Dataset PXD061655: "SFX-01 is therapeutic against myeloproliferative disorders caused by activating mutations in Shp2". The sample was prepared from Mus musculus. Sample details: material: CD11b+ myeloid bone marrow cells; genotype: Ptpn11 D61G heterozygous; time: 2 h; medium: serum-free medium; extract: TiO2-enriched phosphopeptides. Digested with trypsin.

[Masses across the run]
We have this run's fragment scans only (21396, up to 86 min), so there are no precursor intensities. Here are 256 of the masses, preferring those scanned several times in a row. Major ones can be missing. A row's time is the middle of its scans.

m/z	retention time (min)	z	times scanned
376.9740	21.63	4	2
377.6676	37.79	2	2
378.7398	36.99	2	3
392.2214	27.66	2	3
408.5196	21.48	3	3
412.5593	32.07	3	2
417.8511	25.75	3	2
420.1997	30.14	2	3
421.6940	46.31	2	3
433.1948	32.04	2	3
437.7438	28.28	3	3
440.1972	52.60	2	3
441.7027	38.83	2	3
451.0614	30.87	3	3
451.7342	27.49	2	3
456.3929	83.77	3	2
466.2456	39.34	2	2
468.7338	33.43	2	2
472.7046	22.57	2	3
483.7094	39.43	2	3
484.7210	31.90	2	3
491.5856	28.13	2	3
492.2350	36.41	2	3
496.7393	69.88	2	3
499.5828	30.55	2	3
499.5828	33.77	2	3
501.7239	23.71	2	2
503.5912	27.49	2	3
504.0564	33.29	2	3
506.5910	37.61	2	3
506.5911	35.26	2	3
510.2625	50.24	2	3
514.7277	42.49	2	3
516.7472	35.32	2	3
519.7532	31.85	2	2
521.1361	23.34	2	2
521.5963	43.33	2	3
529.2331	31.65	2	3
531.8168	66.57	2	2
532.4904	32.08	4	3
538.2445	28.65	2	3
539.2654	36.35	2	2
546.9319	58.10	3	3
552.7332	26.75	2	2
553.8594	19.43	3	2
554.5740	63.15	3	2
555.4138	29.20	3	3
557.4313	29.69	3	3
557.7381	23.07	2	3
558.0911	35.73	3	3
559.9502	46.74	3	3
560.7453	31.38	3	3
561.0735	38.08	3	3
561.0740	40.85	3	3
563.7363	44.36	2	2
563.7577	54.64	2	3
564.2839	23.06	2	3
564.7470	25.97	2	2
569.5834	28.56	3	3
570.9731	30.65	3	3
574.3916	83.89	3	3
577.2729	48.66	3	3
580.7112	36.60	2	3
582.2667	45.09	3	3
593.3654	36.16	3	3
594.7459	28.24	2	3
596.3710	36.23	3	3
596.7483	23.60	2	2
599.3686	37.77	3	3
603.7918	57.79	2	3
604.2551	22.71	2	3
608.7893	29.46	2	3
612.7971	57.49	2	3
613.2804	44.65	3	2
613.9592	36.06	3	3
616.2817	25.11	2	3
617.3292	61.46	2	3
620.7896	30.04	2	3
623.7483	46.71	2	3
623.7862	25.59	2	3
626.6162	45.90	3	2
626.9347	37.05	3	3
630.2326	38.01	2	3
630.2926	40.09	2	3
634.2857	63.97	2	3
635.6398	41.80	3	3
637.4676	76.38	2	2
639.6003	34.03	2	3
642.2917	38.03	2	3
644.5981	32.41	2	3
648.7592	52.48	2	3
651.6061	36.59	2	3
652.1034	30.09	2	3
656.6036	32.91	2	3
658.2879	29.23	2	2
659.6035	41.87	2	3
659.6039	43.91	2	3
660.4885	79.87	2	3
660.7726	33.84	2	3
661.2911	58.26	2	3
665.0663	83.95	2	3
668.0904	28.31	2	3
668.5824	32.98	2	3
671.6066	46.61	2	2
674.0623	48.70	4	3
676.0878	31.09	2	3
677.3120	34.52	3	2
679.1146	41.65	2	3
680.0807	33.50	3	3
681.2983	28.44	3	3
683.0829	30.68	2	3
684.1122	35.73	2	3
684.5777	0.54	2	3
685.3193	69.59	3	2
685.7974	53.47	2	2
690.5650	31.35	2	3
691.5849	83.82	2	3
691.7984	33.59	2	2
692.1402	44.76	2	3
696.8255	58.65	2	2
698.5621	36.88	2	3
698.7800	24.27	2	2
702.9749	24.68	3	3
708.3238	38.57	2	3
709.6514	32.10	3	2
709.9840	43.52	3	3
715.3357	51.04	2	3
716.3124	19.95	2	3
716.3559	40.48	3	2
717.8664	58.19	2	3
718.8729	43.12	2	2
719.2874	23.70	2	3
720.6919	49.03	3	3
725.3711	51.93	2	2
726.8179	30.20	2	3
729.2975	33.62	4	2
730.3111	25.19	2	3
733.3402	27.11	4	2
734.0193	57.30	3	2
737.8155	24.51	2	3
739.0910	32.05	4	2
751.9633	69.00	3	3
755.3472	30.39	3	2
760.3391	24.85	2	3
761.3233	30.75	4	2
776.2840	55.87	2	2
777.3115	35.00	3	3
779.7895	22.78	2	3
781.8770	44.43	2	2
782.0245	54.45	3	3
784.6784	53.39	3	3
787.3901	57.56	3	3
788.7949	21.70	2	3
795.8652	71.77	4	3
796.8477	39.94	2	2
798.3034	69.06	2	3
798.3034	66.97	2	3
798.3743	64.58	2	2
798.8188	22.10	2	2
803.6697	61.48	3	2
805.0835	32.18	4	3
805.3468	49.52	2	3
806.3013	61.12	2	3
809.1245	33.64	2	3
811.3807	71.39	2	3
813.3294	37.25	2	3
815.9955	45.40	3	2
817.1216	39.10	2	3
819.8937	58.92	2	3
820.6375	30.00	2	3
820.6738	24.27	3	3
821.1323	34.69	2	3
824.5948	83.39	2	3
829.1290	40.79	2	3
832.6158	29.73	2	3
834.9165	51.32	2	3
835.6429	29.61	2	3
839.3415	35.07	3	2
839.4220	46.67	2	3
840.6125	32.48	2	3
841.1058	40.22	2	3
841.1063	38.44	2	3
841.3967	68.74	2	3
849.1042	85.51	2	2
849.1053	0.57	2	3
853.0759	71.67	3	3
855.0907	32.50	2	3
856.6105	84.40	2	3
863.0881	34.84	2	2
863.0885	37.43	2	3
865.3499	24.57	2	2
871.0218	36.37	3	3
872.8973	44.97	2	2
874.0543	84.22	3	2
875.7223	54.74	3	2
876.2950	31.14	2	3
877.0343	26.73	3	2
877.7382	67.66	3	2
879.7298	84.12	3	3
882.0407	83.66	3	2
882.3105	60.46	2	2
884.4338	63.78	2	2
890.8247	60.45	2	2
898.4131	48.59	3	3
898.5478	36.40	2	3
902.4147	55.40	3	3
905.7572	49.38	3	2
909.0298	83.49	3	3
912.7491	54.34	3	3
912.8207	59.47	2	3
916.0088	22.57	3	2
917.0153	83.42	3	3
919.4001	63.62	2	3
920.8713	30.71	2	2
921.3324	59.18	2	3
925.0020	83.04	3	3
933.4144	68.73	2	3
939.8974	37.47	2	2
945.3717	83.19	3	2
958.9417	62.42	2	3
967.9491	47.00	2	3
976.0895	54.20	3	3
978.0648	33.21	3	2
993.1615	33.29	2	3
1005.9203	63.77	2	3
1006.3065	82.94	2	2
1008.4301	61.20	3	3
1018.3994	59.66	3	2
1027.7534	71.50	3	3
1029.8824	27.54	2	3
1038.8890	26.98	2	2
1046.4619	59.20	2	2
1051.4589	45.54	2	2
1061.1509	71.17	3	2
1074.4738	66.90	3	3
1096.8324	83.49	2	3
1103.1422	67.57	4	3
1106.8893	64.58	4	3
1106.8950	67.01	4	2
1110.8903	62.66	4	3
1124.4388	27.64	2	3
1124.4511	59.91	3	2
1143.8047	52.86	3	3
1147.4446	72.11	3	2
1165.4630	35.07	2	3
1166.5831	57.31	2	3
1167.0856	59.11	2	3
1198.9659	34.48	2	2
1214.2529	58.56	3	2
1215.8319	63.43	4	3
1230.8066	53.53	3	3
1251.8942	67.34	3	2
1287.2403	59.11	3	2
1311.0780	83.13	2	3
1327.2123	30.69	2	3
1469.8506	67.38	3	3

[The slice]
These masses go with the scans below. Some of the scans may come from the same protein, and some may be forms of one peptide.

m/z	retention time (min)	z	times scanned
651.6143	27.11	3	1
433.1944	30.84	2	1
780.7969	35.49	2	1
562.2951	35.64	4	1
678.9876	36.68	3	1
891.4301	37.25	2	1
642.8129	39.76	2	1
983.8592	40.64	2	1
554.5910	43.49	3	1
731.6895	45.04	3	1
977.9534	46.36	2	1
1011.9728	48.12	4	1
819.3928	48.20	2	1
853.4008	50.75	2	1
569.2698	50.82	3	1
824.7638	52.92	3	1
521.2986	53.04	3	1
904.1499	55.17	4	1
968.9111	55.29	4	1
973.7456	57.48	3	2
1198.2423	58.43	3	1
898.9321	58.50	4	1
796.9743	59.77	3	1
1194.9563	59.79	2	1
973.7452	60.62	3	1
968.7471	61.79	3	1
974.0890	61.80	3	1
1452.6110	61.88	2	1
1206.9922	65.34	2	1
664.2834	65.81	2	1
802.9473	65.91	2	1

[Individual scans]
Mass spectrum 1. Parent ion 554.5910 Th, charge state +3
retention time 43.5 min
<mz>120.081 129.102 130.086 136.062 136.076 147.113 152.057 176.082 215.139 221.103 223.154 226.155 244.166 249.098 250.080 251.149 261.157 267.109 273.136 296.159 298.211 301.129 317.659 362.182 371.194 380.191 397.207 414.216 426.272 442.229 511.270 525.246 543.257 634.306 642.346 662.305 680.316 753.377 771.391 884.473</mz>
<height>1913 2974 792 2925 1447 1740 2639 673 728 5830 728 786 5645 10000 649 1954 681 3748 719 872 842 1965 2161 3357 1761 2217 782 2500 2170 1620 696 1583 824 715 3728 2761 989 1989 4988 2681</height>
Ions assigned: 129.102: y1-18, 130.086: y1-17, 136.076: imm. Y, 147.113: y1, 223.154: HL-28 internal, 226.155: y2-18, 244.166: y2, 249.098: b2-18, 251.149: HL internal, 267.109: b2, 273.136: YH-28 internal, 301.129: YH internal, 362.182: b3-18, 380.191: b3, 397.207: b6(2+), 414.216: HLY internal, 426.272: y4-98, 511.270: y9-98(2+), 525.246: b4-18, 543.257: b4, 642.346: y6-98, 662.305: b5-18, 680.316: b5, 771.391: y7-98, 884.473: y8-98
Plausible peptides:
  EHLYHLESELS[+79.9663]PK (confidence 98%)
From: MYG1 exonuclease (Myg1, Q9JK81)

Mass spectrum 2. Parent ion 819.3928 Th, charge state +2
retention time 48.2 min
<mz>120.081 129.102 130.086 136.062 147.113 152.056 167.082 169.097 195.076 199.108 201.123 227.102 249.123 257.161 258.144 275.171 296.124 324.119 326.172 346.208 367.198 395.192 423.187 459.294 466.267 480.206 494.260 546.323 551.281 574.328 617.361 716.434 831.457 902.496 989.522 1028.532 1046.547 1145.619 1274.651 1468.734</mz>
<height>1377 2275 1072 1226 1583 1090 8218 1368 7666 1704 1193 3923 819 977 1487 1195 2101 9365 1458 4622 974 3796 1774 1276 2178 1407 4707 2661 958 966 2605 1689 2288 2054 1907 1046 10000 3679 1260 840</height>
Ions assigned: 129.102: y1-18, 130.086: y1-17, 147.113: y1, 169.097: b2-98, 199.108: PE-28 internal, 201.123: SI internal, 227.102: PE internal, 257.161: y2-18, 258.144: y2-17, 275.171: y2, 326.172: PEV internal, 346.208: y3, 395.192: b4-98, 459.294: y4, 494.260: b5-98, 546.323: y5, 551.281: b6-98, 617.361: y6, 716.434: y7, 831.457: y8, 902.496: y9, 989.522: y10, 1028.532: y11-18, 1046.547: y11, 1145.619: y12, 1274.651: y13
Plausible peptides:
  VS[+79.9663]PEVGSADVASIAQK (confidence 99%)
From: WASH complex subunit 2 (Washc2, Q6PGL7)

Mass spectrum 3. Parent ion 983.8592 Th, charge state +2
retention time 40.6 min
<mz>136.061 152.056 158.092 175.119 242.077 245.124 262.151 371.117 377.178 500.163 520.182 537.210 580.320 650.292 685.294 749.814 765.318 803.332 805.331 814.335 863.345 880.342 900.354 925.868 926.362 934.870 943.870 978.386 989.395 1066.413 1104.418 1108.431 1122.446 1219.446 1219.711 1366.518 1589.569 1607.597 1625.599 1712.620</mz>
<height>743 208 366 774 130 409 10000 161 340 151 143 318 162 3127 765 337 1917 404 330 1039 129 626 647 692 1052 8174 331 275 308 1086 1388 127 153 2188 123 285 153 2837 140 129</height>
Ions assigned: 158.092: y1-17, 175.119: y1, 242.077: b3-98, 245.124: y2-17, 262.151: y2, 371.117: b4-98, 377.178: y3, 500.163: b5-98, 520.182: y4-17, 537.210: y4, 650.292: y5, 685.294: y11(2+), 749.814: y12(2+), 765.318: y6, 803.332: b7-98, 805.331: y13-18(2+), 814.335: y13(2+), 880.342: y7, 900.354: y15(2+), 934.870: p-98(2+), 989.395: b9-98, 1066.413: y9, 1104.418: b10-98, 1219.446: b11-98, 1607.597: b14-98
Plausible peptides:
  S[+79.9663]GDEEFRGEDDLC[+57.0215]DSR (confidence 99%)
From: A-kinase anchor protein 8 (Akap8, Q9DBR0)

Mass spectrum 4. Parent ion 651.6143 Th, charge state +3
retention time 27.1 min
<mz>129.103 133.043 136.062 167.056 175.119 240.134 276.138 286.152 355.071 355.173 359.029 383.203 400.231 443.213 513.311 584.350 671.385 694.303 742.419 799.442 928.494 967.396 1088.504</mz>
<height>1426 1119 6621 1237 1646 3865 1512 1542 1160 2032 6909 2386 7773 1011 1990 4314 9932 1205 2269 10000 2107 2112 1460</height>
Ions assigned: 133.043: imm. C(cam), 175.119: y1, 286.152: b2, 355.173: b3-98, 383.203: y3-17, 400.231: y3, 513.311: y4, 584.350: y5, 671.385: y6, 742.419: y7, 799.442: y8, 928.494: y9, 1088.504: y10
Plausible peptides:
  RES[+79.9663]SHTSC[+57.0215]EGASALPQR (confidence 65%)
  RESS[+79.9663]HTSC[+57.0215]EGASALPQR (confidence 15%)
  RESSHTS[+79.9663]C[+57.0215]EGASALPQR (confidence 10%)
  RESSHT[+79.9663]SC[+57.0215]EGASALPQR (confidence 5%)
The peaks do not settle the modification site.
From: Rho guanine nucleotide exchange factor 18 (Arhgef18, Q6P9R4)

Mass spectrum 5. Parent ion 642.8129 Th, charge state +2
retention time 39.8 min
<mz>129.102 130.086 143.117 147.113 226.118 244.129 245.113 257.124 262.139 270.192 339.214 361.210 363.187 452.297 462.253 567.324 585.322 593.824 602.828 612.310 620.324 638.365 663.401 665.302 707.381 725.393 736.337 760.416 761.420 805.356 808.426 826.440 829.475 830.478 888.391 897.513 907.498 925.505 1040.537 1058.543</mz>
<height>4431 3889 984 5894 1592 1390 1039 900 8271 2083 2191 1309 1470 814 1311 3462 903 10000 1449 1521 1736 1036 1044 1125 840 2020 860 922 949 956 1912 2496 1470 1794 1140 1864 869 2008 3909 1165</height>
Ions assigned: 129.102: y1-18, 130.086: y1-17, 147.113: y1, 244.129: y2-18, 245.113: y2-17, 262.139: y2, 270.192: b2, 339.214: b3-98, 361.210: y3, 452.297: b4-98, 462.253: y4, 567.324: b5-98, 593.824: p-98(2+), 620.324: y6, 638.365: b6-98, 665.302: b5, 725.393: b7-98, 736.337: b6, 805.356: b7-18, 826.440: b8-98, 925.505: b9-98, 1040.537: b10-98
Plausible peptides:
  RLS[+79.9663]LDASTVDK (confidence 99%)
From: Rho guanine nucleotide exchange factor 18 (Arhgef18, Q6P9R4)

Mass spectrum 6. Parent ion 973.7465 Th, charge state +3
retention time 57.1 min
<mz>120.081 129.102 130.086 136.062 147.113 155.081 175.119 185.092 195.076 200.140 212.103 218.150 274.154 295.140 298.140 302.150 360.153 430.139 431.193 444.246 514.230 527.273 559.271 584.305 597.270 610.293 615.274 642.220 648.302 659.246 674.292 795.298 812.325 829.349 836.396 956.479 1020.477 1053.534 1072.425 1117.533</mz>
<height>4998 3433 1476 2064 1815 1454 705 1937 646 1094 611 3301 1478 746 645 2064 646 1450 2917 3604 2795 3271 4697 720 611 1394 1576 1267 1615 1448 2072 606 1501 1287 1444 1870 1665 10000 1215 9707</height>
Ions assigned: 120.081: imm. F, 129.102: y1-18, 130.086: y1-17, 147.113: y1, 155.081: PG internal, 200.140: y2-18, 212.103: NP internal, 218.150: y2, 298.140: PEA internal, 302.150: PGF internal, 430.139: b4-98, 431.193: PGFE internal, 444.246: y4, 527.273: y10-64(2+), 559.271: y10(2+), 584.305: y6-64, 648.302: y6, 659.246: b6-98, 674.292: PPFQGM[+15.9949] internal, 829.349: b8-98, 956.479: y9-64, 1020.477: y9, 1053.534: y10-64, 1117.533: y10
Plausible peptides:
  MDS[+79.9663]NTQGIENPGFETTPPFQGM[+15.9949]PEAK (confidence 60%)
  MDSNT[+79.9663]QGIENPGFETTPPFQGM[+15.9949]PEAK (confidence 10%)
  MDSNTQGIENPGFETT[+79.9663]PPFQGM[+15.9949]PEAK (confidence 10%)
  MDSNTQGIENPGFET[+79.9663]TPPFQGM[+15.9949]PEAK (confidence 5%)
The peaks do not settle the modification site.
From: V-type immunoglobulin domain-containing suppressor of T-cell activation (Vsir, Q9D659)

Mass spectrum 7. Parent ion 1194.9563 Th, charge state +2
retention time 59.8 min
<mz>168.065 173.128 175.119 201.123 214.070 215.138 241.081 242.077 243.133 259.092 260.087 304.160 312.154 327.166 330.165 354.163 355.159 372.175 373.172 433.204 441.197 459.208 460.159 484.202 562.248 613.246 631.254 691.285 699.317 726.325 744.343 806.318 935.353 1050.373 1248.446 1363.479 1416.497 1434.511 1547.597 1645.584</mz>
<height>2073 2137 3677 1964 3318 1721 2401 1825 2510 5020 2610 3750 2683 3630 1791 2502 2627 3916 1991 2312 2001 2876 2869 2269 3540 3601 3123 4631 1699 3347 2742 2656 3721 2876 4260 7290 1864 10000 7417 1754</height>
Ions assigned: 173.128: SI-28 internal, 175.119: y1, 201.123: SI internal, 215.138: IE-28 internal, 241.081: EE-18 internal, 242.077: b3-18, 243.133: IE internal, 259.092: EE internal, 260.087: b3, 304.160: y2, 312.154: SIE-18 internal, 330.165: SIE internal, 354.163: IEE-18 internal, 355.159: b4-18, 372.175: IEE internal, 373.172: b4, 433.204: y3, 459.208: SIEE internal, 484.202: b5-18, 562.248: y4, 613.246: b6-18, 631.254: b6, 691.285: y5, 726.325: b7-18, 744.343: b7, 806.318: y6, 935.353: y7, 1050.373: y8, 1248.446: y10-98, 1363.479: y11-98, 1434.511: y12-98, 1547.597: y13-98, 1645.584: y13
Plausible peptides:
  GDSIEEILADS[+79.9663]EDEDEEEER (confidence 99%)
From: RRP12-like protein (Rrp12, Q6P5B0)

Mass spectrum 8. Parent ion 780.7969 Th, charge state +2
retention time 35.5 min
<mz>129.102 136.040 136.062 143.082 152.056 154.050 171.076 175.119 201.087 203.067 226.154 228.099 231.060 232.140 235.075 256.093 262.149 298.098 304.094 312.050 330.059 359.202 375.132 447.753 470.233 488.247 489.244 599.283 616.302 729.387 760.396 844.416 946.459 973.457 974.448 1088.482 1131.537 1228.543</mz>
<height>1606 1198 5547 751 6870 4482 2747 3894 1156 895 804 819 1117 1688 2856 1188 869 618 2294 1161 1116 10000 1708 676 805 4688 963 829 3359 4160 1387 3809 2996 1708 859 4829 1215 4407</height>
Ions assigned: 171.076: b2-64, 175.119: y1, 235.075: b2, 262.149: y2, 304.094: b3-98, 359.202: y3, 375.132: b4-98, 470.233: y4-18, 488.247: y4, 599.283: y5-17, 616.302: y5, 729.387: y6, 844.416: y7, 973.457: y8, 1088.482: y9, 1228.543: y11-98
Plausible peptides:
  SM[+15.9949]S[+79.9663]ADEDLQEPSR (confidence 99%)
From: Negative elongation factor E (Nelfe, P19426)

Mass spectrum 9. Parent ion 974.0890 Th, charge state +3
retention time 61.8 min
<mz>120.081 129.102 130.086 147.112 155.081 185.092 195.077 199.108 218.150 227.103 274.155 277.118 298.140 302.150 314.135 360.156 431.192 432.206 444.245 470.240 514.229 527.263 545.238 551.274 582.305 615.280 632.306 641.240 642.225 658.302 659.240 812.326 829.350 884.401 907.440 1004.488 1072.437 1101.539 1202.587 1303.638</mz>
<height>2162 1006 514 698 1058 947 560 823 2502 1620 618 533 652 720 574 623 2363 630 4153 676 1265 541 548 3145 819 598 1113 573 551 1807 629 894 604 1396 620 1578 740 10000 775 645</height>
Ions assigned: 120.081: imm. F, 129.102: y1-18, 130.086: y1-17, 147.112: y1, 199.108: TP internal, 218.150: y2, 227.103: PE internal, 277.118: FE internal, 298.140: PEA internal, 444.245: y4, 470.240: PPFQ internal, 527.263: PPFQG internal, 551.274: y10(2+), 615.280: y6-17, 632.306: y6, 658.302: PPFQGM internal, 659.240: b6-98, 829.350: b8-98, 907.440: y8, 1004.488: y9, 1072.437: b10-98, 1101.539: y10, 1202.587: y11, 1303.638: y12
Plausible peptides:
  MDS[+79.9663]NTQGIENP[+15.9949]GFETTPPFQGMPEAK as its M+1 isotope (confidence 80%)
  M[+15.9949]DS[+79.9663]NTQGIENPGFETTPPFQGMPEAK as its M+1 isotope (confidence 5%)
  something unlisted (confidence 15%)
The peaks do not settle the modification site.
From: V-type immunoglobulin domain-containing suppressor of T-cell activation (Vsir, Q9D659)

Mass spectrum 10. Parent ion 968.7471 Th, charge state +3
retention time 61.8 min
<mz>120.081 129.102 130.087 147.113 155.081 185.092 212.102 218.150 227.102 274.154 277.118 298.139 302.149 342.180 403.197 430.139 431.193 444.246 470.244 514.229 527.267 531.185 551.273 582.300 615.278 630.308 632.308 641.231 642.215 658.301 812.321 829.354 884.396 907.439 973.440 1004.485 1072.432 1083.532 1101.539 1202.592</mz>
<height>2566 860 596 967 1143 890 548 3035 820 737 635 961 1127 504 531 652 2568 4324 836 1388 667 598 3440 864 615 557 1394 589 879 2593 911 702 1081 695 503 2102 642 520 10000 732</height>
Ions assigned: 120.081: imm. F, 129.102: y1-18, 130.087: y1-17, 147.113: y1, 155.081: PG internal, 212.102: NP internal, 218.150: y2, 227.102: PE internal, 277.118: FE internal, 298.139: PEA internal, 302.149: PGF internal, 342.180: PPF internal, 430.139: b4-98, 431.193: PGFE internal, 444.246: y4, 531.185: b5-98, 551.273: y10(2+), 615.278: y6-17, 632.308: y6, 658.301: PPFQGM internal, 829.354: b8-98, 907.439: y8, 1004.485: y9, 1072.432: b10-98, 1083.532: y10-18, 1101.539: y10, 1202.592: y11
Plausible peptides:
  MDS[+79.9663]NTQGIENPGFETTPPFQGMPEAK as its M+1 isotope (confidence 65%)
  MDSNT[+79.9663]QGIENPGFETTPPFQGMPEAK as its M+1 isotope (confidence 15%)
  MDSNTQGIENPGFET[+79.9663]TPPFQGMPEAK as its M+1 isotope (confidence 5%)
  something unlisted (confidence 15%)
The peaks do not settle the modification site.
From: V-type immunoglobulin domain-containing suppressor of T-cell activation (Vsir, Q9D659)

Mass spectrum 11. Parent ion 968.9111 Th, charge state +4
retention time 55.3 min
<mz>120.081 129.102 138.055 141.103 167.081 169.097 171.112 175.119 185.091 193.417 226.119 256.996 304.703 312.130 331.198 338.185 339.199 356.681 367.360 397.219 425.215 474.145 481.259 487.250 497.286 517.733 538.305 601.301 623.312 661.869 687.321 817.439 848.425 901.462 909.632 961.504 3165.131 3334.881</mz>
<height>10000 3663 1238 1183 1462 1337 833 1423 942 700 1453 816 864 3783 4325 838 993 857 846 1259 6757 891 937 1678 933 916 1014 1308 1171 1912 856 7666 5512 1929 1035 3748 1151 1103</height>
Ions assigned: 120.081: imm. F, 129.102: y1-18, 141.103: PA-28 internal, 167.081: PS-18 internal, 169.097: PA internal, 171.112: GL internal, 185.091: PS internal, 226.119: PAG internal, 312.130: b3, 331.198: y3, 338.185: SHL internal, 397.219: a4, 425.215: b4, 474.145: DNDE internal, 481.259: b10(2+), 487.250: PSSSK internal, 601.301: PAGLFD internal, 623.312: b6, 817.439: y8, 848.425: b9, 961.504: b10
Plausible peptides:
  SSHLPTPAGLFDDDDNDNDEDDNNFFM[+15.9949]PSSSKPSK as its M+1 isotope (confidence 55%)
  something unlisted (confidence 45%)
From: WASH complex subunit 2 (Washc2, Q6PGL7), if the peptide is right

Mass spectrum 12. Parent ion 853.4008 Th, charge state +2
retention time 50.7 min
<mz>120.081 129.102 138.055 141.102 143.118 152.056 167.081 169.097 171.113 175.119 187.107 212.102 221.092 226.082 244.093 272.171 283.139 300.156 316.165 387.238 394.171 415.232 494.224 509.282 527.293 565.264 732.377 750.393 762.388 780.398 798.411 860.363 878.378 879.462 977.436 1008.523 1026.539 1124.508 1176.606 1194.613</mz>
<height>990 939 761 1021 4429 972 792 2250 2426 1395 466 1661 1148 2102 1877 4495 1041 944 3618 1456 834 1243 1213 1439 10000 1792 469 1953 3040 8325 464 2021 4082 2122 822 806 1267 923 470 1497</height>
Ions assigned: 120.081: imm. F, 141.102: PA-28 internal, 143.118: a2, 169.097: PA internal, 171.113: b2, 175.119: y1, 212.102: NP internal, 226.082: EN-18 internal, 244.093: EN internal, 272.171: y2, 283.139: NPA internal, 300.156: b3, 316.165: PAF internal, 415.232: PAFV internal, 494.224: b5-17, 509.282: y5-18, 527.293: y5, 565.264: b6-17, 780.398: y8-98, 860.363: y8-18, 878.378: y8, 879.462: y9-98, 977.436: y9, 1026.539: y10-98, 1124.508: y10
Plausible peptides:
  GIENPAFVPSS[+79.9663]PGTPR (confidence 85%)
  GIENPAFVPS[+79.9663]SPGTPR (confidence 10%)
The peaks do not settle the modification site.
From: Solute carrier organic anion transporter family member 4C1 (Slco4c1, Q8BGD4)

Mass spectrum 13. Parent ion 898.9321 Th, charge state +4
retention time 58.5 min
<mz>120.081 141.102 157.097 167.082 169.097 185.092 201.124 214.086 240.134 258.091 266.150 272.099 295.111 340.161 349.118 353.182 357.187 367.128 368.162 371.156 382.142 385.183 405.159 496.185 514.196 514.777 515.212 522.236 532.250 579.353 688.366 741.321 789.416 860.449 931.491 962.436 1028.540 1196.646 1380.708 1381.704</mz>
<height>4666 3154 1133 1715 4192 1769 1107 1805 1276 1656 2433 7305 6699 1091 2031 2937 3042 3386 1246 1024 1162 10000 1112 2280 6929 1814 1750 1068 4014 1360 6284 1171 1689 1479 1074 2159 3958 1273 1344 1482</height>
Ions assigned: 120.081: imm. F, 201.124: b2, 240.134: PAA internal, 266.150: PAP internal, 353.182: PAPS internal, 371.156: PASD internal, 405.159: PC[+57.0215]F internal, 514.777: y10(2+), 579.353: b6-98, 688.366: y6, 789.416: y7, 860.449: y8, 931.491: y9, 1028.540: y10, 1196.646: y12, 1380.708: y14, 1381.704: y14 iso1
Plausible peptides:
  SLS[+79.9663]PVLPAAHGSAPASDPC[+57.0215]FPAPSPAPAATPPEAFK as its M+2 isotope (confidence 70%)
  SLSPVLPAAHGS[+79.9663]APASDPC[+57.0215]FPAPSPAPAATPPEAFK as its M+2 isotope (confidence 15%)
  something unlisted (confidence 15%)
The peaks do not settle the modification site.
From: Rho guanine nucleotide exchange factor 18 (Arhgef18, Q6P9R4)

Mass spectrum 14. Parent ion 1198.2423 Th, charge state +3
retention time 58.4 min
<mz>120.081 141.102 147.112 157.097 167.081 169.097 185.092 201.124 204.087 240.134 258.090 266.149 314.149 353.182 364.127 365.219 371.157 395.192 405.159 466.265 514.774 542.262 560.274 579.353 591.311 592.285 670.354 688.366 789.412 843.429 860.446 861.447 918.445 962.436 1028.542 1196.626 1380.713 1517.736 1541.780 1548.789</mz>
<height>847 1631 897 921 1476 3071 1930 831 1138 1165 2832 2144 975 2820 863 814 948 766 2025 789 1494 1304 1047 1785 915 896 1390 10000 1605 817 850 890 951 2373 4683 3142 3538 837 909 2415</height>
Ions assigned: 120.081: imm. F, 141.102: PA-28 internal, 147.112: y1, 157.097: PS-28 internal, 167.081: PS-18 internal, 169.097: PA internal, 185.092: PS internal, 201.124: b2, 240.134: PAA internal, 258.090: PC[+57.0215] internal, 266.149: PAP internal, 353.182: PAPS internal, 364.127: S[+79.9663]PV internal, 365.219: y3, 371.157: PASD internal, 395.192: PPEA internal, 405.159: PC[+57.0215]F internal, 466.265: b5-98, 514.774: y10(2+), 542.262: PPEAF internal, 579.353: b6-98, 591.311: y5, 670.354: y6-18, 688.366: y6, 789.412: y7, 843.429: y8-17, 860.446: y8, 861.447: y8 iso1, 1028.542: y10, 1196.626: y12, 1380.713: y14, 1548.789: y16
Plausible peptides:
  SLS[+79.9663]PVLPAAHGSAPASDPC[+57.0215]FPAPSPAPAATPPEAFK as its M+2 isotope (confidence 60%)
  SLSPVLPAAHGS[+79.9663]APASDPC[+57.0215]FPAPSPAPAATPPEAFK as its M+2 isotope (confidence 20%)
  SLSPVLPAAHGSAPAS[+79.9663]DPC[+57.0215]FPAPSPAPAATPPEAFK as its M+2 isotope (confidence 5%)
  something unlisted (confidence 15%)
The peaks do not settle the modification site.
From: Rho guanine nucleotide exchange factor 18 (Arhgef18, Q6P9R4)

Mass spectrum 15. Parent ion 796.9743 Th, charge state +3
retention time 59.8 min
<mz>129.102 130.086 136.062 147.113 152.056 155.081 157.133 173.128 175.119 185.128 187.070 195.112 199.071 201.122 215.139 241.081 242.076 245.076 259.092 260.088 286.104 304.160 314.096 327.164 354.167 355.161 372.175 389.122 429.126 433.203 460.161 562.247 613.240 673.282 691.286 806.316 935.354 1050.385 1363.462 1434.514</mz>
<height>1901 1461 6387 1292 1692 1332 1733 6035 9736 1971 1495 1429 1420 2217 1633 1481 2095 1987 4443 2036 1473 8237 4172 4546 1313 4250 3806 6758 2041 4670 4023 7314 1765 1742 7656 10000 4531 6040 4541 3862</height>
The same neutral mass as scan 7, in a different charge state and at about the same time. Recurring here: that scan's y1, y2, y3, y4, y5, y6, y7 and y8.
Ions assigned: 157.133: LA-28 internal, 173.128: SI-28 internal, 175.119: y1, 185.128: LA internal, 187.070: AD internal, 201.122: SI internal, 241.081: EE-18 internal, 242.076: b3-18, 245.076: ED internal, 259.092: EE internal, 260.088: b3, 304.160: y2, 354.167: IEE-18 internal, 355.161: b4-18, 372.175: IEE internal, 433.203: y3, 562.247: y4, 613.240: b6-18, 673.282: y5-18, 691.286: y5, 806.316: y6, 935.354: y7, 1050.385: y8, 1363.462: y11-98, 1434.514: y12-98
Plausible peptides:
  GDSIEEILADS[+79.9663]EDEDEEEER (confidence 95%)
From: RRP12-like protein (Rrp12, Q6P5B0)

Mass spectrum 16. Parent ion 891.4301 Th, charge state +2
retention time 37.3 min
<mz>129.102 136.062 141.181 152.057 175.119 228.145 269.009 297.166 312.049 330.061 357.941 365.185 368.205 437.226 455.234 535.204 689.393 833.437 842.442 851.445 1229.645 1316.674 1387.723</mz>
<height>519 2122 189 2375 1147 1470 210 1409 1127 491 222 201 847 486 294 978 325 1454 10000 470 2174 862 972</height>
Ions assigned: 175.119: y1, 228.145: b2, 297.166: b3-98, 368.205: b4-98, 455.234: b5-98, 535.204: b5-18, 689.393: y7, 842.442: p-98(2+), 1229.645: y12, 1316.674: y13, 1387.723: y14
Plausible peptides:
  RAS[+79.9663]ASPSQVEVSAVASR (confidence 90%)
From: Solute carrier organic anion transporter family member 4C1 (Slco4c1, Q8BGD4)

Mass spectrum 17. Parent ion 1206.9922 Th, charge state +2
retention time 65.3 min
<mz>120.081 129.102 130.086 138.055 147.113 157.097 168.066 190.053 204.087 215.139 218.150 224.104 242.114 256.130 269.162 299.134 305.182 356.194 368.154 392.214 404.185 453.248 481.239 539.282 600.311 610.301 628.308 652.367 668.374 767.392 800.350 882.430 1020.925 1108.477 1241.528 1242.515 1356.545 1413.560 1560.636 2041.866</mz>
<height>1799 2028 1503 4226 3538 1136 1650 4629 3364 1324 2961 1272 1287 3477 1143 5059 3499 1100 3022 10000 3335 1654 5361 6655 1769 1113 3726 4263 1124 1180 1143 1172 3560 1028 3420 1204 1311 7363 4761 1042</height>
Ions assigned: 120.081: imm. F, 129.102: y1-18, 130.086: y1-17, 147.113: y1, 218.150: y2, 256.130: b3-18, 305.182: y3, 392.214: y4, 539.282: y5, 652.367: y6, 767.392: y7, 882.430: y8, 1020.925: y20-98(2+), 1108.477: y10-18, 1241.528: y11, 1356.545: y12, 1413.560: y13, 1560.636: y14
Plausible peptides:
  SSVPS[+79.9663]GGSLFGDDEDDDLFSSAK as its M+1 isotope (confidence 45%)
  SSVPSGGS[+79.9663]LFGDDEDDDLFSSAK as its M+1 isotope (confidence 30%)
  SS[+79.9663]VPSGGSLFGDDEDDDLFSSAK as its M+1 isotope (confidence 15%)
The peaks do not settle the modification site.
From: WASH complex subunit 2 (Washc2, Q6PGL7)

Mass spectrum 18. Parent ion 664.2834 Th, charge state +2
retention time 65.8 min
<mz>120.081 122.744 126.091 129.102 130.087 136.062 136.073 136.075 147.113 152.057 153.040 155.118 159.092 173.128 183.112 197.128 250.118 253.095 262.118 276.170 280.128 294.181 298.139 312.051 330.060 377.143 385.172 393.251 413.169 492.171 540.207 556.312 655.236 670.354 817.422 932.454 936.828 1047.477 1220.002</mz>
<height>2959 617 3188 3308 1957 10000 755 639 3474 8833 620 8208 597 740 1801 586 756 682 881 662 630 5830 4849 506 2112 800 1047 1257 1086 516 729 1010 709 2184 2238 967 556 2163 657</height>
Ions assigned: 120.081: imm. F, 129.102: y1-18, 130.087: y1-17, 136.075: imm. Y, 147.113: y1, 183.112: b2-98, 253.095: a2, 262.118: FN internal, 276.170: y2-18, 294.181: y2, 298.139: b3-98, 377.143: DFN internal, 393.251: y3, 413.169: b4-98, 492.171: DDFN internal, 540.207: DFNY internal, 556.312: y4, 670.354: y5, 817.422: y6, 932.454: y7, 1047.477: y8
Plausible peptides:
  S[+79.9663]LDDFNYVFK (confidence 99%)
From: Polyunsaturated fatty acid lipoxygenase ALOX15 (Alox15, P39654)

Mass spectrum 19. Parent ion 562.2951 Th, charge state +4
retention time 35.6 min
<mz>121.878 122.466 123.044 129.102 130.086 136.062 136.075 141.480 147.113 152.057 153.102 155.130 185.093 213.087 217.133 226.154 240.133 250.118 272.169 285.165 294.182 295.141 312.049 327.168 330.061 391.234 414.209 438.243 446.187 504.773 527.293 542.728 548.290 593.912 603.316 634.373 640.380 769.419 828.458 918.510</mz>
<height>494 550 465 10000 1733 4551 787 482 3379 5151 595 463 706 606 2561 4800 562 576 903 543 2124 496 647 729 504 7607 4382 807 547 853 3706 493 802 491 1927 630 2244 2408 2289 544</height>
Ions assigned: 129.102: y1-18, 130.086: y1-17, 147.113: y1, 185.093: PD-28 internal, 213.087: PD internal, 226.154: PK internal, 285.165: b2, 294.182: y2, 391.234: y3, 414.209: b3, 504.773: b8-18(2+), 527.293: b4, 548.290: b9-98(2+), 603.316: y5, 640.380: b5, 769.419: b6, 828.458: y7
Plausible peptides:
  RQELLEKES[+79.9663]PKPKPDPFK (confidence 99%)
From: A-kinase anchor protein 8 (Akap8, Q9DBR0)

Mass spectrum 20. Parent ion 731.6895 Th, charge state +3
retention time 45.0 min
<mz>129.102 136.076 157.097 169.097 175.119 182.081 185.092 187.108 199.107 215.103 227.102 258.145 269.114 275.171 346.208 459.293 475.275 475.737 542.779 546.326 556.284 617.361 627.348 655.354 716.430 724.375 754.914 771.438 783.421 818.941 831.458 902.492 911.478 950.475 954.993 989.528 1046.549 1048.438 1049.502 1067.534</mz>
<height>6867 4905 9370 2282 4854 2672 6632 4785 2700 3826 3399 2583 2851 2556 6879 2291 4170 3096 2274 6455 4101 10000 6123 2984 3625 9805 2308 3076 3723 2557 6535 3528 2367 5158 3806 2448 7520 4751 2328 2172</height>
Compared with scan 2, this peptide measures about 555.28 Da heavier. The peaks in common include scan 2's y4, y5, y6, y7, y8, y9, y10 and y11.
Ions assigned: 129.102: y1-18, 157.097: VG internal, 187.108: a2, 199.107: PE-28 internal, 215.103: b2, 227.102: PE internal, 258.145: y2-17, 275.171: y2, 346.208: y3, 459.293: y4, 475.737: b9-98(2+), 546.326: y5, 556.284: b5, 617.361: y6, 655.354: b6, 716.430: y7, 724.375: b7-98, 831.458: y8, 902.492: y9, 950.475: b9-98, 989.528: y10, 1046.549: y11, 1048.438: b9
Plausible peptides:
  VDNARVS[+79.9663]PEVGSADVASIAQK (confidence 99%)
From: WASH complex subunit 2 (Washc2, Q6PGL7)

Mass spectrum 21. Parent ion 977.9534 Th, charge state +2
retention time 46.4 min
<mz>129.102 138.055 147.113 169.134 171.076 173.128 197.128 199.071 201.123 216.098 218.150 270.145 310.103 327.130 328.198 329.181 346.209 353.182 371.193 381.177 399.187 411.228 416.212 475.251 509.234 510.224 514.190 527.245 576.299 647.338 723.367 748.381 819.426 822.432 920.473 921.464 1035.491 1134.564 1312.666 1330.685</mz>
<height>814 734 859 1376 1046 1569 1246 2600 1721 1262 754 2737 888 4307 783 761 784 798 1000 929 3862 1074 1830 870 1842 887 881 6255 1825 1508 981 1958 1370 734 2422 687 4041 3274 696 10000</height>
Ions assigned: 129.102: y1-18, 147.113: y1, 169.134: PV-28 internal, 173.128: a2, 197.128: PV internal, 201.123: b2, 218.150: y2, 270.145: b3-98, 328.198: y3-18, 329.181: y3-17, 346.209: y3, 399.187: b4-98, 475.251: y4, 527.245: b5-98, 576.299: y5, 647.338: y6, 723.367: b7-98, 748.381: y7, 819.426: y8, 822.432: b8-98, 920.473: y9, 1035.491: y10, 1134.564: y11, 1312.666: y13-18, 1330.685: y13
Plausible peptides:
  SLS[+79.9663]EQPVVDTATATEQAK (confidence 95%)
From: Negative elongation factor E (Nelfe, P19426)

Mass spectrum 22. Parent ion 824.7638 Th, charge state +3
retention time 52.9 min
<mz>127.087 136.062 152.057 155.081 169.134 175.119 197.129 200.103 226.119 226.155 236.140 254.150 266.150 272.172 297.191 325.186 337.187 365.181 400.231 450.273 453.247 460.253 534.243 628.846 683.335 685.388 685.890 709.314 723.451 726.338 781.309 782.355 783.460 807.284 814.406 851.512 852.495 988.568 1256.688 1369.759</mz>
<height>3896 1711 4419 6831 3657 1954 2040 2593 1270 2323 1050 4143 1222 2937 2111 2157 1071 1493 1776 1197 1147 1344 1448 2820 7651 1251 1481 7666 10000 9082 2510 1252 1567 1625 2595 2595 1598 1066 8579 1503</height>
Ions assigned: 127.087: a2, 155.081: b2, 169.134: PV-28 internal, 175.119: y1, 197.129: PV internal, 200.103: AQ internal, 226.119: QP internal, 226.155: a3, 236.140: b3-18, 254.150: b3, 272.172: y2, 297.191: a4, 325.186: b4, 400.231: y3, 453.247: b5, 534.243: PNGHQ internal, 628.846: y11(2+), 685.388: y12(2+), 685.890: y12(2+) iso1, 723.451: y6, 851.512: y7, 988.568: y8, 1256.688: y11, 1369.759: y12
Plausible peptides:
  GPVAQLSSS[+79.9663]PVLPNGHQPLLQPR (confidence 50%)
  GPVAQLS[+79.9663]SSPVLPNGHQPLLQPR (confidence 30%)
  GPVAQLSS[+79.9663]SPVLPNGHQPLLQPR (confidence 20%)
The peaks do not settle the modification site.
From: WASH complex subunit 2 (Washc2, Q6PGL7)

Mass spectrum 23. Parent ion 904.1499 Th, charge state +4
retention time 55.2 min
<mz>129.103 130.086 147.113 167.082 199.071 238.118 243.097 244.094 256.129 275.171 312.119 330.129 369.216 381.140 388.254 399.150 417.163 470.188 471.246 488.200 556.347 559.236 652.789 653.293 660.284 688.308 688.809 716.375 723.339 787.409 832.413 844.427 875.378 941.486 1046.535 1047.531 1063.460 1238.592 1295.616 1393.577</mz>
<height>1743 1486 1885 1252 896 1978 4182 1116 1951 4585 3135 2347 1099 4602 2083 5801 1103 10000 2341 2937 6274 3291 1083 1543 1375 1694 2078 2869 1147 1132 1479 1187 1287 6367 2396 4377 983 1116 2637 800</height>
Ions assigned: nothing assigned
Plausible peptides: no confident match

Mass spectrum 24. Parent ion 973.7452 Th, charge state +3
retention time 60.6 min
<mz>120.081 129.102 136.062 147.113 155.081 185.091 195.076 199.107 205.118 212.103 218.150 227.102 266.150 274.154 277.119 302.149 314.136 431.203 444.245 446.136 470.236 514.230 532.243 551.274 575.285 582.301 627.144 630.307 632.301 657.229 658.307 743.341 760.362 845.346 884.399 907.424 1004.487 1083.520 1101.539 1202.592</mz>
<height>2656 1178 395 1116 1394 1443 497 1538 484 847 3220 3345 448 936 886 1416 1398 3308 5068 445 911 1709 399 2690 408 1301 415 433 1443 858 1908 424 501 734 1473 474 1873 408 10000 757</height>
Ions assigned: 120.081: imm. F, 129.102: y1-18, 147.113: y1, 155.081: PG internal, 199.107: TP internal, 212.103: NP internal, 218.150: y2, 227.102: PE internal, 277.119: FE internal, 302.149: PGF internal, 444.245: y4, 446.136: b4-98, 470.236: PPFQ internal, 532.243: PGFET internal, 551.274: y10(2+), 575.285: y5, 627.144: b5-18, 632.301: y6, 743.341: y7-17, 760.362: y7, 845.346: b8-98, 1004.487: y9, 1083.520: y10-18, 1101.539: y10, 1202.592: y11
Plausible peptides:
  M[+15.9949]DS[+79.9663]NTQGIENPGFETTPPFQGMPEAK (confidence 75%)
  M[+15.9949]DSNT[+79.9663]QGIENPGFETTPPFQGMPEAK (confidence 10%)
  something unlisted (confidence 15%)
The peaks do not settle the modification site.
From: V-type immunoglobulin domain-containing suppressor of T-cell activation (Vsir, Q9D659)

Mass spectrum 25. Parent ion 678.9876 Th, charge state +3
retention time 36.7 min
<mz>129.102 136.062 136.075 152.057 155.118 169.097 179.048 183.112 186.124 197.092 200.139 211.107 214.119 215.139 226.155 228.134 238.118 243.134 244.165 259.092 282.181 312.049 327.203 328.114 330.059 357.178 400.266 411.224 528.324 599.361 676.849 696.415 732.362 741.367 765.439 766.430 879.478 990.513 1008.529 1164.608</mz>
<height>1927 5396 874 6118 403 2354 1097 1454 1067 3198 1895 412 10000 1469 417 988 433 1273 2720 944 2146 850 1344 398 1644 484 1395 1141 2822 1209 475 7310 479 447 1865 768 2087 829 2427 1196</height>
Ions assigned: 129.102: y1-18, 169.097: PA internal, 186.124: a2, 197.092: b2-17, 200.139: NL-28 internal, 214.119: b2, 215.139: LE-28 internal, 226.155: y2-18, 228.134: NL internal, 243.134: LE internal, 244.165: y2, 259.092: EE internal, 327.203: b3, 357.178: NLE internal, 400.266: y3, 528.324: y5, 599.361: y6, 676.849: y14-98(2+), 696.415: y7, 741.367: y15-98(2+), 765.439: y8-98, 879.478: y9-98, 1008.529: y10-98, 1164.608: y12-98
Plausible peptides:
  VNLEESTGVENS[+79.9663]PAGARPK (confidence 99%)
From: Sec1 family domain-containing protein 1 (Scfd1, Q8BRF7)

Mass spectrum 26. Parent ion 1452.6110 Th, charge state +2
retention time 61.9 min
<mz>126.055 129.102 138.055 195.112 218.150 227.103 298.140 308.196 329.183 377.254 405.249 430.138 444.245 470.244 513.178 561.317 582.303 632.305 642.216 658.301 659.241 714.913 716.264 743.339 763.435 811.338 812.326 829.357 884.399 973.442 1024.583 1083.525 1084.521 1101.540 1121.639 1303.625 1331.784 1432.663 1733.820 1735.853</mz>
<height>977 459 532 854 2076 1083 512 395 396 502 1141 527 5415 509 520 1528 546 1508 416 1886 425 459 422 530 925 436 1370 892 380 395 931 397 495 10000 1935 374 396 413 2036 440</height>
Ions assigned: 129.102: y1-18, 195.112: PP internal, 218.150: y2, 227.103: PE internal, 298.140: PEA internal, 329.183: y3-18, 430.138: b4-98, 444.245: y4, 632.305: y6, 658.301: PPFQGM internal, 659.241: b6-98, 716.264: b7-98, 743.339: y7-17, 829.357: b8-98, 1083.525: y10-18, 1084.521: y10-17, 1101.540: y10, 1303.625: y12, 1432.663: y13, 1733.820: y16
Plausible peptides:
  MDS[+79.9663]NTQGIEN[+0.9840]PGFETTPPFQGMPEAK (confidence 65%)
  MDS[+79.9663]NTQGIENPGFETTPPFQGMPEAK as its M+1 isotope (confidence 20%)
  MDSNT[+79.9663]QGIENPGFETTPPFQGMPEAK as its M+1 isotope (confidence 5%)
From: V-type immunoglobulin domain-containing suppressor of T-cell activation (Vsir, Q9D659)

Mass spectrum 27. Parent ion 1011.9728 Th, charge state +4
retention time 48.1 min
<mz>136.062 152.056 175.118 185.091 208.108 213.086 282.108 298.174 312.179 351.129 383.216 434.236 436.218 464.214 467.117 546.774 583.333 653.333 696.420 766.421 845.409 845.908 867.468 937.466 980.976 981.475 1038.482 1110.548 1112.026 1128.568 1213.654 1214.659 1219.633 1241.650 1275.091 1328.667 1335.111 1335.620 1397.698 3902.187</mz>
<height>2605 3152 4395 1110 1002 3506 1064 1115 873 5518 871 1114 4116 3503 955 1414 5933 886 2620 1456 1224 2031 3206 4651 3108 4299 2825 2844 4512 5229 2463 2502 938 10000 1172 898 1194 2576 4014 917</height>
Ions assigned: 175.118: y1, 185.091: PS internal, 213.086: PD internal, 312.179: y2, 383.216: y3, 434.236: b8(2+), 467.117: SS[+79.9663]PD internal, 583.333: y5, 653.333: b6, 696.420: y6, 766.421: b7, 845.409: y14(2+), 845.908: y14(2+) iso1, 867.468: b8, 937.466: y16(2+), 980.976: y17(2+), 981.475: y17(2+) iso1, 1038.482: y18(2+), 1110.548: b11-18, 1112.026: y19(2+), 1128.568: b11, 1213.654: a12, 1214.659: a12 iso1, 1219.633: y10, 1241.650: b12, 1328.667: b13, 1397.698: b14-98
Plausible peptides:
  RPPSQSLTSSSLSS[+79.9663]PDIFDSPSPEEDKEEHISLAHR as its M+2 isotope (confidence 90%)
  RPPSQSLTSSSLS[+79.9663]SPDIFDSPSPEEDKEEHISLAHR as its M+2 isotope (confidence 5%)
The peaks do not settle the modification site.
From: SH3 domain-containing kinase-binding protein 1 (Sh3kbp1, Q8R550)

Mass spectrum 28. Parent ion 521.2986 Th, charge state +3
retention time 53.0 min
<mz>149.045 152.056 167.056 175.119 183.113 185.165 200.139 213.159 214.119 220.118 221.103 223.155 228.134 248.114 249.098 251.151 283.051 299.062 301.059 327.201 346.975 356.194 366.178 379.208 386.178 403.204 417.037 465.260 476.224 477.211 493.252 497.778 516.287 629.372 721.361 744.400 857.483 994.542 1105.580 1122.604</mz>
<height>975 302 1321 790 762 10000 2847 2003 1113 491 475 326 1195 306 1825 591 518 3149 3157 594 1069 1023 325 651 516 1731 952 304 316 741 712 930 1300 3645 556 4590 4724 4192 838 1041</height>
Ions assigned: 175.119: y1, 185.165: a2, 200.139: NL-28 internal, 213.159: b2, 214.119: VN internal, 223.155: HL-28 internal, 228.134: NL internal, 251.151: HL internal, 327.201: b3, 356.194: NLQ internal, 366.178: HLD internal, 379.208: LQH internal, 386.178: y3-17, 403.204: y3, 493.252: NLQH internal, 497.778: y8(2+), 516.287: y4, 629.372: y5, 744.400: y6, 857.483: y7, 994.542: y8, 1105.580: y9-17, 1122.604: y9
Plausible peptides:
  LVNLQHLDLLNNR (confidence 99%)
From: Leucine-rich repeat-containing protein 59 (Lrrc59, Q922Q8)

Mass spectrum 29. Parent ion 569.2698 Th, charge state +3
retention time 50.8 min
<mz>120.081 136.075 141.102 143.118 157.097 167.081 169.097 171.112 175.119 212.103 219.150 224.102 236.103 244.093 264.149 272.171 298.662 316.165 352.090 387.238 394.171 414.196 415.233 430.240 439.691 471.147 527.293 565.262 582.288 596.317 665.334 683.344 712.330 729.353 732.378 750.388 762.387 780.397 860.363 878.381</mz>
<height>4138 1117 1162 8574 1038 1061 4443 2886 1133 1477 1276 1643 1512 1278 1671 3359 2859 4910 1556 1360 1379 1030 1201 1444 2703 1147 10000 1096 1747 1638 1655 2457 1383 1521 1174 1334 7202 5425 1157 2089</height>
Same neutral mass as scan 12, in a different charge state and at about the same time. Recurring here: that scan's b2, y1, y2, y5 and y8.
Ions assigned: 120.081: imm. F, 141.102: PA-28 internal, 143.118: a2, 169.097: PA internal, 171.112: b2, 175.119: y1, 212.103: NP internal, 244.093: EN internal, 264.149: y5(2+), 272.171: y2, 298.662: y6-98(2+), 316.165: PAF internal, 352.090: PSS[+79.9663] internal, 414.196: b4, 415.233: PAFV internal, 430.240: y4, 439.691: y8(2+), 527.293: y5, 565.262: b6-17, 582.288: b6, 596.317: y6-98, 683.344: y7-98, 712.330: b7-17, 729.353: b7, 780.397: y8-98, 860.363: y8-18, 878.381: y8
Plausible peptides:
  GIENPAFVPSS[+79.9663]PGTPR (confidence 98%)
From: Solute carrier organic anion transporter family member 4C1 (Slco4c1, Q8BGD4)

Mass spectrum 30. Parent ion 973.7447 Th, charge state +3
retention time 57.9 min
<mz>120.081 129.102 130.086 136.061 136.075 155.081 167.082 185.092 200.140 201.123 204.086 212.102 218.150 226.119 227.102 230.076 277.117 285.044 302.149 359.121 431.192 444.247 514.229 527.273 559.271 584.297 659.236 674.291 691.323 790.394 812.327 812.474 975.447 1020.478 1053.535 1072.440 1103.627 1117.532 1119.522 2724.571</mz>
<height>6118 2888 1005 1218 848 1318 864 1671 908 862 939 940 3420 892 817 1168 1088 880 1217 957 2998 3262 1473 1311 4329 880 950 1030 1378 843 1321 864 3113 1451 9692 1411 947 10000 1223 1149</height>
Ions assigned: 120.081: imm. F, 129.102: y1-18, 130.086: y1-17, 155.081: PG internal, 200.140: y2-18, 201.123: y2-17, 212.102: NP internal, 218.150: y2, 227.102: PE internal, 277.117: FE internal, 302.149: PGF internal, 431.192: PGFE internal, 444.247: y4, 527.273: y10-64(2+), 559.271: y10(2+), 659.236: b6-98, 1020.478: y9, 1053.535: y10-64, 1072.440: b10-98, 1117.532: y10
Plausible peptides:
  MDS[+79.9663]NTQGIENPGFETTPPFQGM[+15.9949]PEAK (confidence 20%)
  MDSNTQGIENPGFETT[+79.9663]PPFQGM[+15.9949]PEAK (confidence 15%)
  MDSNTQGIENPGFET[+79.9663]TPPFQGM[+15.9949]PEAK (confidence 10%)
  MDSNT[+79.9663]QGIENPGFETTPPFQGM[+15.9949]PEAK (confidence 10%)
  something unlisted (confidence 45%)
The peaks do not settle the modification site.
From: V-type immunoglobulin domain-containing suppressor of T-cell activation (Vsir, Q9D659), if the peptide is right

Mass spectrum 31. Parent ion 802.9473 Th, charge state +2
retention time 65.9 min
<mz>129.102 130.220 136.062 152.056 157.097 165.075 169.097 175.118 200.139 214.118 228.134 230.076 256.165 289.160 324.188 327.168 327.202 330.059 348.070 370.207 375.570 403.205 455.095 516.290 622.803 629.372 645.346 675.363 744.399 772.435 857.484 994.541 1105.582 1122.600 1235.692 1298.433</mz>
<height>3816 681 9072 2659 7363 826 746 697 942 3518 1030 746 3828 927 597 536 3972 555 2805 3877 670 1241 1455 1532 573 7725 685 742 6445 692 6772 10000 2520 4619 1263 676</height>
Relative to scan 28, this peptide measures about 43.01 Da heavier. The peaks in common include scan 28's y1, y3, y4, y5, y6, y7, y8 and y9. Moved by the same mass: that scan's b2 to 256.165, b3 to 370.207.
Ions assigned: 129.102: a1, 157.097: b1, 175.118: y1, 200.139: NL-28 internal, 214.118: VN internal, 228.134: NL internal, 256.165: b2, 289.160: y2, 327.202: VNL internal, 370.207: b3, 403.205: y3, 516.290: y4, 629.372: y5, 675.363: y11(2+), 744.399: y6, 857.484: y7, 994.541: y8, 1105.582: y9-17, 1122.600: y9, 1235.692: y10
Plausible peptides:
  [+43.0058]-LVNLQHLDLLNNR (confidence 90%)
From: Leucine-rich repeat-containing protein 59 (Lrrc59, Q922Q8)

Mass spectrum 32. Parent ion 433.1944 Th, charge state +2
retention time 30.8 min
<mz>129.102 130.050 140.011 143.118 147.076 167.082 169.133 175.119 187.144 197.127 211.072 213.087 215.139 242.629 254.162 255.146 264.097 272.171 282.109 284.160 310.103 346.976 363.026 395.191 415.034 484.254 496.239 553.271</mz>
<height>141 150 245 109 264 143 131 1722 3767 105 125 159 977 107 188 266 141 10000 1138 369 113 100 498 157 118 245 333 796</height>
Ions assigned: 175.119: y1, 187.144: a2, 197.127: b2-18, 213.087: PD internal, 215.139: b2, 242.629: y4(2+), 254.162: y2-18, 255.146: y2-17, 272.171: y2, 284.160: b3-98, 484.254: y4, 496.239: b5-98, 553.271: y5-98
Plausible peptides:
  TLS[+79.9663]PDPR (confidence 95%)
From: Poly(A)-specific ribonuclease PARN (Parn, Q8VDG3)

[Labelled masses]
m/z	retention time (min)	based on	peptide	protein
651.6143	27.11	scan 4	RES[+79.9663]SHTSC[+57.0215]EGASALPQR (site uncertain)	Arhgef18
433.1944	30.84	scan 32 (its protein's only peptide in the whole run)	TLS[+79.9663]PDPR	Parn (rests on one peptide)
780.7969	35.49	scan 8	SM[+15.9949]S[+79.9663]ADEDLQEPSR	Nelfe
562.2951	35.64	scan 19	RQELLEKES[+79.9663]PKPKPDPFK	Akap8
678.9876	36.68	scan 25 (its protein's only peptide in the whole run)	VNLEESTGVENS[+79.9663]PAGARPK	Scfd1 (rests on one peptide)
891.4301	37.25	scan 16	RAS[+79.9663]ASPSQVEVSAVASR	Slco4c1
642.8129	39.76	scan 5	RLS[+79.9663]LDASTVDK	Arhgef18
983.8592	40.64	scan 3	S[+79.9663]GDEEFRGEDDLC[+57.0215]DSR	Akap8
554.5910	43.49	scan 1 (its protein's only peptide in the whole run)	EHLYHLESELS[+79.9663]PK	Myg1 (rests on one peptide)
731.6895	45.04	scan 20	VDNARVS[+79.9663]PEVGSADVASIAQK	Washc2
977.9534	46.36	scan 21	SLS[+79.9663]EQPVVDTATATEQAK	Nelfe
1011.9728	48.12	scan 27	RPPSQSLTSSSLSS[+79.9663]PDIFDSPSPEEDKEEHISLAHR as its M+2 isotope (site uncertain)	Sh3kbp1
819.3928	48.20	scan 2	VS[+79.9663]PEVGSADVASIAQK	Washc2
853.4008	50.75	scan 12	GIENPAFVPSS[+79.9663]PGTPR (site uncertain)	Slco4c1
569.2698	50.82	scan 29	GIENPAFVPSS[+79.9663]PGTPR	Slco4c1
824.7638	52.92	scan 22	GPVAQLSSS[+79.9663]PVLPNGHQPLLQPR (site uncertain)	Washc2
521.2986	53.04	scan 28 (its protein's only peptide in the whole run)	LVNLQHLDLLNNR	Lrrc59 (rests on one peptide)
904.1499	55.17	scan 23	unknown	-
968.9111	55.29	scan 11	SSHLPTPAGLFDDDDNDNDEDDNNFFM[+15.9949]PSSSKPSK as its M+1 isotope (uncertain)	Washc2, if the peptide is right
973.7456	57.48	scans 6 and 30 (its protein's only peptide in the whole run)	MDS[+79.9663]NTQGIENPGFETTPPFQGM[+15.9949]PEAK (site uncertain)	Vsir (rests on one peptide)
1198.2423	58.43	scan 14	SLS[+79.9663]PVLPAAHGSAPASDPC[+57.0215]FPAPSPAPAATPPEAFK as its M+2 isotope (site uncertain)	Arhgef18
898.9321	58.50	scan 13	SLS[+79.9663]PVLPAAHGSAPASDPC[+57.0215]FPAPSPAPAATPPEAFK as its M+2 isotope (site uncertain)	Arhgef18
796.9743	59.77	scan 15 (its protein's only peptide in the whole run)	GDSIEEILADS[+79.9663]EDEDEEEER	Rrp12 (rests on one peptide)
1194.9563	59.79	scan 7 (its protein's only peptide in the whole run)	GDSIEEILADS[+79.9663]EDEDEEEER	Rrp12 (rests on one peptide)
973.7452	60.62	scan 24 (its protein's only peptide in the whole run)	M[+15.9949]DS[+79.9663]NTQGIENPGFETTPPFQGMPEAK (site uncertain)	Vsir (rests on one peptide)
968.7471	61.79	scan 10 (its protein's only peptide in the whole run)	MDS[+79.9663]NTQGIENPGFETTPPFQGMPEAK as its M+1 isotope (site uncertain)	Vsir (rests on one peptide)
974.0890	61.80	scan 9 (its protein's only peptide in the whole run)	MDS[+79.9663]NTQGIENP[+15.9949]GFETTPPFQGMPEAK as its M+1 isotope (site uncertain)	Vsir (rests on one peptide)
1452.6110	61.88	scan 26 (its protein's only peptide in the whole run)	MDS[+79.9663]NTQGIEN[+0.9840]PGFETTPPFQGMPEAK (modification uncertain)	Vsir (rests on one peptide)
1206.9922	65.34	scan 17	SSVPS[+79.9663]GGSLFGDDEDDDLFSSAK as its M+1 isotope (site uncertain)	Washc2
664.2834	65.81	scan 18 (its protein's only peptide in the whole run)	S[+79.9663]LDDFNYVFK	Alox15 (rests on one peptide)
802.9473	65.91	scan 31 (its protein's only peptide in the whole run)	[+43.0058]-LVNLQHLDLLNNR	Lrrc59 (rests on one peptide)

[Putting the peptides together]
- Scans 2, 17, 20 and 22: 4 peptides of WASH complex subunit 2 (Washc2, Q6PGL7). These scans cover residues 741-761, 866-888 and 1059-1081 of its 1334 residues. Scan 11 may belong here too.
- Scans 3 and 19: 2 peptides of A-kinase anchor protein 8 (Akap8, Q9DBR0). These scans cover residues 336-351 and 445-462 of its 687 residues.
- Scans 4, 5, 13 and 14: 3 peptides of Rho guanine nucleotide exchange factor 18 (Arhgef18, Q6P9R4). These scans cover residues 100-116, 131-141 and 1336-1371 of its 1405 residues.
- Scans 8 and 21: 2 peptides of Negative elongation factor E (Nelfe, P19426). These scans cover residues 49-66 and 113-125 of its 375 residues.
- Scans 12, 16 and 29: 2 peptides of Solute carrier organic anion transporter family member 4C1 (Slco4c1, Q8BGD4). These scans cover residues 6-38 of its 722 residues.